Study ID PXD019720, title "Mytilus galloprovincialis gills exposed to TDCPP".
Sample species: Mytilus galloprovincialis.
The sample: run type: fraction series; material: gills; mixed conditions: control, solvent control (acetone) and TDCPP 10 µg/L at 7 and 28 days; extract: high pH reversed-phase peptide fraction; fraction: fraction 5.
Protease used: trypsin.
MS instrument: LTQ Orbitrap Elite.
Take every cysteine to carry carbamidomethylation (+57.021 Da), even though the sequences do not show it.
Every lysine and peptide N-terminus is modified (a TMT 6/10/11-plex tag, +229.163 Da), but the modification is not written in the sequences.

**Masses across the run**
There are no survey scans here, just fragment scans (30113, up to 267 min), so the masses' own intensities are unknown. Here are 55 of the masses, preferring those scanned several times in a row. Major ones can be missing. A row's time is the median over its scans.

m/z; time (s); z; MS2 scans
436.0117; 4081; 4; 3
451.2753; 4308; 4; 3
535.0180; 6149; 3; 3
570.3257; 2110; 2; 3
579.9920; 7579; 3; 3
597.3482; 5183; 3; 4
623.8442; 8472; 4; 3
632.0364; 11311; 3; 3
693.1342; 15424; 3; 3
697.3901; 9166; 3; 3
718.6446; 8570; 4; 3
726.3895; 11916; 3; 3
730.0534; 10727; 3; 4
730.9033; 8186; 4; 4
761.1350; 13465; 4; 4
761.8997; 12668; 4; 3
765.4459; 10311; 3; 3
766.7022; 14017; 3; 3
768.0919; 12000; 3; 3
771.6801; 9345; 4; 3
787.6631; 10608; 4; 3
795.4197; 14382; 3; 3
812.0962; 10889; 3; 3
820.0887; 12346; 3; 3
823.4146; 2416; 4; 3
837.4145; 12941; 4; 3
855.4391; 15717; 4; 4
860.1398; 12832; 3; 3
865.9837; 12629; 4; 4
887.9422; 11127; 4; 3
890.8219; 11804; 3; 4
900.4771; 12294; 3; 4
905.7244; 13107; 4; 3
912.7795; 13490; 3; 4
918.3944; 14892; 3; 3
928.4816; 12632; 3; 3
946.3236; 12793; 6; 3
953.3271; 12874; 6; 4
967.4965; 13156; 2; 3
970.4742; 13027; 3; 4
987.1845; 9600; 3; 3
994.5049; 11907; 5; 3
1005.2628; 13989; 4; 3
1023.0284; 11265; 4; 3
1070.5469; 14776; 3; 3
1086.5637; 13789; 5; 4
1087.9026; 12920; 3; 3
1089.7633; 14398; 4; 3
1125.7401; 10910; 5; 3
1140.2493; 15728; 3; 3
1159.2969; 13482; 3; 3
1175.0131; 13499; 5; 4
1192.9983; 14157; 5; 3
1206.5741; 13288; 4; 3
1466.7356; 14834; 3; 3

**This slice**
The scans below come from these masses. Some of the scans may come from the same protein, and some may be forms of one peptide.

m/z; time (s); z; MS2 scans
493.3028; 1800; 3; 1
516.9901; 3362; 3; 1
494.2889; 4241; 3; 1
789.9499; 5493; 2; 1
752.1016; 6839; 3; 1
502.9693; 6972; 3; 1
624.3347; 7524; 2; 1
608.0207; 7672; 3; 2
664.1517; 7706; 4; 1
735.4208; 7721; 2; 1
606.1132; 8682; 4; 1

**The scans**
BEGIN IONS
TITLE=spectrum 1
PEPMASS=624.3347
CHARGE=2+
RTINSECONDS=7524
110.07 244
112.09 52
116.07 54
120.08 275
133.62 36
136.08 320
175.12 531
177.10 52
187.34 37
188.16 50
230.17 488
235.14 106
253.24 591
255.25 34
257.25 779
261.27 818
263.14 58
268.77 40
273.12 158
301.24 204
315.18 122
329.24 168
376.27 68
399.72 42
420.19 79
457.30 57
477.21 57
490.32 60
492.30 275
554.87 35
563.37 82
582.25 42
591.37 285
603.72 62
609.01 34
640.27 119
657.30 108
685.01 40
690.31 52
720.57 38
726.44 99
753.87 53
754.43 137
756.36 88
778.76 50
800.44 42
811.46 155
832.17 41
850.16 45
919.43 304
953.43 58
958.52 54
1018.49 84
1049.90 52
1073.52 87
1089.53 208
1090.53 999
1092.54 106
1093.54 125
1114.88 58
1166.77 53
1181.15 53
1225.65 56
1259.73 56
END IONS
Ions assigned:
* 112.09 = imm. R-NH3
* 120.08 = imm. F
* 136.08 = imm. Y
* 175.12 = y1
* 230.17 = intact tag
* 273.12 = y2-NH3
* 301.24 = a1
* 329.24 = b1
* 420.19 = y3-NH3
* 477.21 = y4-NH3
* 492.30 = b2
* 563.37 = a3
* 591.37 = b3
* 640.27 = y5-NH3
* 657.30 = y5
* 726.44 = a4
* 754.43 = b4
* 756.36 = y6
* 811.46 = b5
* 919.43 = y7
* 958.52 = b6
Putative IDs:
* VYVYGFDR (confidence 99%)
Source protein: Integrin alpha 9 (MGAL_10B013679, A0A8B6HJY6)

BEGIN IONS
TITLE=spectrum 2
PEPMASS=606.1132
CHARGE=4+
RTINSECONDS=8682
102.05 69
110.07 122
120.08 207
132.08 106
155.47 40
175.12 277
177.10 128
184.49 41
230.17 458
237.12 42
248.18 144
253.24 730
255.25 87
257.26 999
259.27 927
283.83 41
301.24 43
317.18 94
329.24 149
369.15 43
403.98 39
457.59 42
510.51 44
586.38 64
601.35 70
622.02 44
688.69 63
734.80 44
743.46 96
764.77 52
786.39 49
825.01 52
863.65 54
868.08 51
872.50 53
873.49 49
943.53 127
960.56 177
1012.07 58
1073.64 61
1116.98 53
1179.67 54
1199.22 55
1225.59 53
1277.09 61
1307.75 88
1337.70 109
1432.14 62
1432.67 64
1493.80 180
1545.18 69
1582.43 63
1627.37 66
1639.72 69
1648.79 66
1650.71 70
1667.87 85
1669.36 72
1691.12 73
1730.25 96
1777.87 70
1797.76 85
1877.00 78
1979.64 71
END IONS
Ions assigned:
* 102.05 = imm. E
* 120.08 = imm. F
* 175.12 = y1
* 230.17 = intact tag
* 301.24 = a1
* 329.24 = b1
* 601.35 = b7++
* 743.46 = y4-NH3
* 872.50 = y5-NH3
* 943.53 = y6-NH3
* 960.56 = y6
* 1073.64 = y7
* 1307.75 = y9
* 1493.80 = y11
Putative IDs:
* VLEKGESFIAEEVKR (confidence 95%)
Source protein: Endoplasmic reticulum resident protein 29 (MGAL_10B002933, A0A8B6FHR2)

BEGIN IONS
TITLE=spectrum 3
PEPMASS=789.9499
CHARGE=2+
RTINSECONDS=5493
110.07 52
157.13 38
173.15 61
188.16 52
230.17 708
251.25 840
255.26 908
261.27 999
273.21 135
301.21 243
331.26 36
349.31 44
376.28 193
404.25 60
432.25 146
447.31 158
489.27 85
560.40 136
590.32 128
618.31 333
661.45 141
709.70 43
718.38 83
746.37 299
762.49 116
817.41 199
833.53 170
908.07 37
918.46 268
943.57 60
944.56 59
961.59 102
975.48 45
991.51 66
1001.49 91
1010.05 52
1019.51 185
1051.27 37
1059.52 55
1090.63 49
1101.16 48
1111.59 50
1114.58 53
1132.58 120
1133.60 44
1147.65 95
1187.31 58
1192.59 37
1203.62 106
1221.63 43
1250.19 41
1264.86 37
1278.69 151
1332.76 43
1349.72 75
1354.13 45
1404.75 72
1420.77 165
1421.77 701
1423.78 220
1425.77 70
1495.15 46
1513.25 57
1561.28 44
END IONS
Ions assigned:
* 230.17 = intact tag
* 273.21 = a1
* 301.21 = b1
* 376.28 = y1
* 404.25 = a2
* 432.25 = b2
* 447.31 = y2
* 489.27 = b3
* 560.40 = y3
* 590.32 = a4
* 618.31 = b4
* 661.45 = y4
* 718.38 = a5
* 746.37 = b5
* 762.49 = y5
* 817.41 = b6
* 833.53 = y6
* 918.46 = b7
* 943.57 = y7-H2O
* 944.56 = y7-NH3
* 961.59 = y7
* 991.51 = a8
* 1001.49 = b8-H2O
* 1019.51 = b8
* 1090.63 = y8
* 1114.58 = b9-H2O
* 1132.58 = b9
* 1147.65 = y9
* 1203.62 = b10
* 1278.69 = y10
Putative IDs:
* AMGEQATTLAK (confidence 99%)
Source protein: Propionyl-CoA carboxylase alpha chain, mitochondrial (MGAL_10B025747, A0A8B6EHM7)

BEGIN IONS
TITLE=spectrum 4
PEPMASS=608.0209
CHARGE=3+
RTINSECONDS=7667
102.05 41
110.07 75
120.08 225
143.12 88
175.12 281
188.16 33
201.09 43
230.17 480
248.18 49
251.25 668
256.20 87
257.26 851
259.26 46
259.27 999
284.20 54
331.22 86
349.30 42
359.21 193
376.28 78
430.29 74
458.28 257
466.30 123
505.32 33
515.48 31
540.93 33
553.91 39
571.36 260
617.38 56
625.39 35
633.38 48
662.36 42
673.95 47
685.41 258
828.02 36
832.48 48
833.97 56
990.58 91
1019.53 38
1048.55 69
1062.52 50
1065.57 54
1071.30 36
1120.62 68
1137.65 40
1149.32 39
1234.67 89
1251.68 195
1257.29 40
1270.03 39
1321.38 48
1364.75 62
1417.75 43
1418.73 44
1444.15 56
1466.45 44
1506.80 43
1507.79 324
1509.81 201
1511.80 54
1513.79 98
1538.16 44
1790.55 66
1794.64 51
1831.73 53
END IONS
Ions assigned:
* 102.05 = imm. E
* 120.08 = imm. F
* 175.12 = y1
* 230.17 = intact tag
* 331.22 = a1
* 359.21 = b1
* 430.29 = a2
* 458.28 = b2
* 571.36 = b3
* 685.41 = b4
* 832.48 = b5
* 990.58 = y6
* 1048.55 = b7
* 1120.62 = y7-NH3
* 1137.65 = y7
* 1234.67 = y8-NH3
* 1251.68 = y8
Putative IDs:
* EVINFTDKLER (confidence 99%)
Source protein: TIR domain-containing protein (MGAL_10B008032, A0A8B6H6R1)

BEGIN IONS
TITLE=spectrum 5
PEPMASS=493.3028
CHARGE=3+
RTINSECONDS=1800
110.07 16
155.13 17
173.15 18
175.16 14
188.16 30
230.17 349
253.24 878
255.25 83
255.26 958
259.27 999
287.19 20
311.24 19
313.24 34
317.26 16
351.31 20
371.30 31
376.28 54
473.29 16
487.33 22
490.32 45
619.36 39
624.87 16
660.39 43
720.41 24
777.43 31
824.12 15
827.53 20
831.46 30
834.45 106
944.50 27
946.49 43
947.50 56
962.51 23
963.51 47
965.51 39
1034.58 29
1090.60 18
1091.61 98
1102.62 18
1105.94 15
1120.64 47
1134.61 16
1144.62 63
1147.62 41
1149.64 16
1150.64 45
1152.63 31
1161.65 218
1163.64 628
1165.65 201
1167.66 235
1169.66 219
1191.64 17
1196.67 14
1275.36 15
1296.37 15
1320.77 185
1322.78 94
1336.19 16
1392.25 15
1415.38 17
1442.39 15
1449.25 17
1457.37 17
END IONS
Ions assigned:
* 230.17 = intact tag
* 287.19 = b1
* 376.28 = y1
* 473.29 = y2-NH3
* 490.32 = y2
* 619.36 = y3
* 720.41 = y4
* 777.43 = y5
* 834.45 = y6
* 1102.62 = b7
Putative IDs:
* GKGGTENK (confidence 90%)
Source protein: Cytosolic prostaglandin-E synthase (MGAL_10B034793, A0A8B6CE94)

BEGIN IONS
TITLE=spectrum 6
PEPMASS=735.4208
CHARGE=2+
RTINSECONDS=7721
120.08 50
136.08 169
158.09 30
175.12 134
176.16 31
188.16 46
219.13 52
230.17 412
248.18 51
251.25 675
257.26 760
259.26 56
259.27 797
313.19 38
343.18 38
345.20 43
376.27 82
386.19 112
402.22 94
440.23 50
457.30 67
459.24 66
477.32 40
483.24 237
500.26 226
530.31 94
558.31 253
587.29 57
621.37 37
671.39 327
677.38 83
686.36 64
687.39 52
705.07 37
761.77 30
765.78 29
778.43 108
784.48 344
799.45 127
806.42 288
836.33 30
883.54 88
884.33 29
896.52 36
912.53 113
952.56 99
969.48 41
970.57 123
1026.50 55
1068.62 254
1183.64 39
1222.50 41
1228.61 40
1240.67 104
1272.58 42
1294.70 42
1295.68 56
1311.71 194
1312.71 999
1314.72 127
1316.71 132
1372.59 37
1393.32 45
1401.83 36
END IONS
Ions assigned:
* 158.09 = y1-NH3
* 175.12 = y1
* 230.17 = intact tag
* 386.19 = y3-NH3
* 402.22 = b2
* 459.24 = b3
* 483.24 = y4-NH3
* 500.26 = y4
* 530.31 = a4
* 558.31 = b4
* 587.29 = y5
* 671.39 = b5
* 686.36 = y6
* 784.48 = b6
* 799.45 = y7
* 883.54 = b7
* 912.53 = y8
* 952.56 = b8-H2O
* 970.57 = b8
* 1068.62 = y10
* 1183.64 = y11
Putative IDs:
* GDGVILVSPPMR (confidence 99%)
Source protein: U6 snRNA-associated Sm-like protein LSm3 (LSM3, A0A8B6FLW2)

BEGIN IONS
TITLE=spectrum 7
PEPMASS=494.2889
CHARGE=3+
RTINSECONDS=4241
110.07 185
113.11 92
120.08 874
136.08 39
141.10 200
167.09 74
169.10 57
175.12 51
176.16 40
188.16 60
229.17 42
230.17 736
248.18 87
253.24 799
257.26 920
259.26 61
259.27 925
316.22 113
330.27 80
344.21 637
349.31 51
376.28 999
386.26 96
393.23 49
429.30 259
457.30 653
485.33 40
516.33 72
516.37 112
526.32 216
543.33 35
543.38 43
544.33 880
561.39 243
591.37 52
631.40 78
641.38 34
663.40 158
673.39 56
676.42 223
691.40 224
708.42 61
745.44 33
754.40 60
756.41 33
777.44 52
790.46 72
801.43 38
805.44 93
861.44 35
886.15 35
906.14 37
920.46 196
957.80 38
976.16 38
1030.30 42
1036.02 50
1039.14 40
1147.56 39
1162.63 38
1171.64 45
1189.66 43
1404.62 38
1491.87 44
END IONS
Ions assigned:
* 120.08 = imm. F
* 230.17 = intact tag
* 316.22 = a1
* 344.21 = b1
* 376.28 = y1
* 516.33 = a3
* 526.32 = b3-H2O
* 544.33 = b3
* 663.40 = a4
* 673.39 = b4-H2O
* 676.42 = y4
* 691.40 = b4
* 777.44 = a5
* 790.46 = y5
* 805.44 = b5
Putative IDs:
* NSLFNSNVK (confidence 45%)
* NLSFNSNVK (confidence 25%)
Two adjacent residues could be the other way round.
Source protein: EGF-like domain-containing protein (MGAL_10B082669, A0A8B6C450), if the peptide is right

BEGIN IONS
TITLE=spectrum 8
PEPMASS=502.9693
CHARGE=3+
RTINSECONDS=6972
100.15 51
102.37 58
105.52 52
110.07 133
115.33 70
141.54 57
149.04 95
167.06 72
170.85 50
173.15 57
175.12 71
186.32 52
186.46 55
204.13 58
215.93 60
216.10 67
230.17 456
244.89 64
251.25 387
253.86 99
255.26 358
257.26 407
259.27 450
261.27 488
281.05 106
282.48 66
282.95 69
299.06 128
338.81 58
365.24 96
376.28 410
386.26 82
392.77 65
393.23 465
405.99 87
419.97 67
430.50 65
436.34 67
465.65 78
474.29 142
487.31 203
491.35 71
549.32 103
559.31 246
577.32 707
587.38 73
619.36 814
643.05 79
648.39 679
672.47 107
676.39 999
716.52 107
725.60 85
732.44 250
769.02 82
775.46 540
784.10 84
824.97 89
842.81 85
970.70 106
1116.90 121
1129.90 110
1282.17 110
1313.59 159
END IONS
Ions assigned:
* 230.17 = intact tag
* 365.24 = a1
* 376.28 = y1
* 393.23 = b1
* 487.31 = y2-NH3
* 549.32 = a3
* 559.31 = b3-H2O
* 577.32 = b3
* 619.36 = y3
* 648.39 = a4
* 676.39 = b4
* 732.44 = y4
* 775.46 = b5
Putative IDs:
* YPSVVIDQK (confidence 99%)
Source protein: Integrin alpha 9 (MGAL_10B013679, A0A8B6HJY6)

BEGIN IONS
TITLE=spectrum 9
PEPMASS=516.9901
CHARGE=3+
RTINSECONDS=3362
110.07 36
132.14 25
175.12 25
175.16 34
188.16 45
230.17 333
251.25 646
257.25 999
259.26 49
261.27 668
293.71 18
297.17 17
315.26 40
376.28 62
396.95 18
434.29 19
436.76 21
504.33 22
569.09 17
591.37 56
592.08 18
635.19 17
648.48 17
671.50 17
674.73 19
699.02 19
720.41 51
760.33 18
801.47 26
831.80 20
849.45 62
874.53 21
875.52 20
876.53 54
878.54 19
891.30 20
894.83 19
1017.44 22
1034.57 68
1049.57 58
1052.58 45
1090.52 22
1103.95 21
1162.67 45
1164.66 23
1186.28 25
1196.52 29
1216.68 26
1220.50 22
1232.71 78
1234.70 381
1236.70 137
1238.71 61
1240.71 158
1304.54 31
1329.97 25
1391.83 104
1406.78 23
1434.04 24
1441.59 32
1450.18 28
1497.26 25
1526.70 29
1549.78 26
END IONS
Ions assigned:
* 230.17 = intact tag
* 315.26 = a1
* 376.28 = y1
* 504.33 = y2
* 591.37 = y3
* 720.41 = y4
* 849.45 = y5
Putative IDs:
* LKEESQK (confidence 90%)
Source protein: Endoplasmic reticulum resident protein 29 (MGAL_10B002933, A0A8B6FHR2)

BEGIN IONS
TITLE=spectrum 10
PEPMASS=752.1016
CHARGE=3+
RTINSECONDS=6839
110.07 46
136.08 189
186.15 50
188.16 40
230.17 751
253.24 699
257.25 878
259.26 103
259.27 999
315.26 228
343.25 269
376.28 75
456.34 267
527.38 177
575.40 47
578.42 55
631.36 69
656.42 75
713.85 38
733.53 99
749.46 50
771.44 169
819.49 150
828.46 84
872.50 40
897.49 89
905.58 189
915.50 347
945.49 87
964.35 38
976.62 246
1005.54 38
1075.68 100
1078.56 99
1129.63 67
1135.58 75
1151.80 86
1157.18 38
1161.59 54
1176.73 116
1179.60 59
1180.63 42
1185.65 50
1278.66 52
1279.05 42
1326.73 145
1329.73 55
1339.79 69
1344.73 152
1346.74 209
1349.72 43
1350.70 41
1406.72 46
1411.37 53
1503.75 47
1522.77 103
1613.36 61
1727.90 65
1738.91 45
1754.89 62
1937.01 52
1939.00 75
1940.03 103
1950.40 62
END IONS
Ions assigned:
* 136.08 = imm. Y
* 230.17 = intact tag
* 315.26 = a1
* 343.25 = b1
* 376.28 = y1
* 456.34 = b2
* 527.38 = b3
* 656.42 = b4
* 733.53 = y2
* 771.44 = b5
* 828.46 = b6
* 897.49 = b7-H2O
* 905.58 = y4
* 915.50 = b7
* 976.62 = y5
* 1075.68 = y6
* 1078.56 = b8
* 1161.59 = b9-H2O
* 1176.73 = y7
* 1179.60 = b9
* 1278.66 = b10
* 1339.79 = y8
* 1349.72 = b11
* 1406.72 = b12
* 1503.75 = b13-H2O
* 1727.90 = y12
Putative IDs:
* ILAEDGSYTVAGDKK (confidence 99%)
Source protein: Integrin alpha 9 (MGAL_10B013679, A0A8B6HJY6)

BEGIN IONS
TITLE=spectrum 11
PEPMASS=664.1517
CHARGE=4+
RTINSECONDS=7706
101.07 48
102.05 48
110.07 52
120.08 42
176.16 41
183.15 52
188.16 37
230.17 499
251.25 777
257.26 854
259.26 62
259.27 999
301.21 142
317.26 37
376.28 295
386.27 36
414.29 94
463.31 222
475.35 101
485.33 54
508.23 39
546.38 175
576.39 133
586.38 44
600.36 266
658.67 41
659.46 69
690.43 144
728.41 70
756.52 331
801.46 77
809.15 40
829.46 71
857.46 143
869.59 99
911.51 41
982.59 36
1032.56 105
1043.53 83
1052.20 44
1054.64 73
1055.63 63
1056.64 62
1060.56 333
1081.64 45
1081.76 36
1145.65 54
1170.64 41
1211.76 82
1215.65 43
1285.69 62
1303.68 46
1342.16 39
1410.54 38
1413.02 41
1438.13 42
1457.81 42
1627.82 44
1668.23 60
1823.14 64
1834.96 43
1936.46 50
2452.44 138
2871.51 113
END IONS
Ions assigned:
* 101.07 = imm. Q
* 102.05 = imm. E
* 230.17 = intact tag
* 301.21 = b1
* 376.28 = y1
* 414.29 = b2
* 475.35 = y2
* 485.33 = b3
* 546.38 = y3
* 586.38 = int(IKD)
* 600.36 = b4
* 659.46 = y4
* 728.41 = b5
* 756.52 = y5
* 829.46 = a6
* 857.46 = b6
* 869.59 = y6
* 1211.76 = y9
Putative IDs:
* AIADQEIKDGERLPLAVK (confidence 99%)
Source protein: Beta'-coat protein (MGAL_10B047961, A0A8B6CNW7)

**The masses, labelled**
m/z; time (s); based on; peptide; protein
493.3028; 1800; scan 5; GKGGTENK; Cytosolic prostaglandin-E synthase (A0A8B6CE94)
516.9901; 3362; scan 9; LKEESQK; Endoplasmic reticulum resident protein 29 (A0A8B6FHR2)
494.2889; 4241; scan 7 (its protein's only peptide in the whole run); NSLFNSNVK (only a guess); EGF-like domain-containing protein (A0A8B6C450), if the peptide is right (rests on one peptide)
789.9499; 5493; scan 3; AMGEQATTLAK; Propionyl-CoA carboxylase alpha chain, mitochondrial (A0A8B6EHM7)
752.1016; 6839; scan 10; ILAEDGSYTVAGDKK; Integrin alpha 9 (A0A8B6HJY6)
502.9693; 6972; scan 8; YPSVVIDQK; Integrin alpha 9 (A0A8B6HJY6)
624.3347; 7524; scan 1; VYVYGFDR; Integrin alpha 9 (A0A8B6HJY6)
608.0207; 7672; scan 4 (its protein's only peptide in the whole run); EVINFTDKLER; TIR domain-containing protein (A0A8B6H6R1) (rests on one peptide)
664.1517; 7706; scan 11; AIADQEIKDGERLPLAVK; Beta'-coat protein (A0A8B6CNW7)
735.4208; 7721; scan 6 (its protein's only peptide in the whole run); GDGVILVSPPMR; LSM3 (rests on one peptide)
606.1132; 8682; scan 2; VLEKGESFIAEEVKR; Endoplasmic reticulum resident protein 29 (A0A8B6FHR2)

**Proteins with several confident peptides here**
- Scans 1, 8 and 10: 3 peptides of Integrin alpha 9 (MGAL_10B013679, A0A8B6HJY6). These scans cover residues 351-358, 542-556 and 729-737 of its 968 residues.
- Scans 2 and 9: 2 peptides of Endoplasmic reticulum resident protein 29 (MGAL_10B002933, A0A8B6FHR2). These scans cover residues 183-189 and 202-216 of its 257 residues.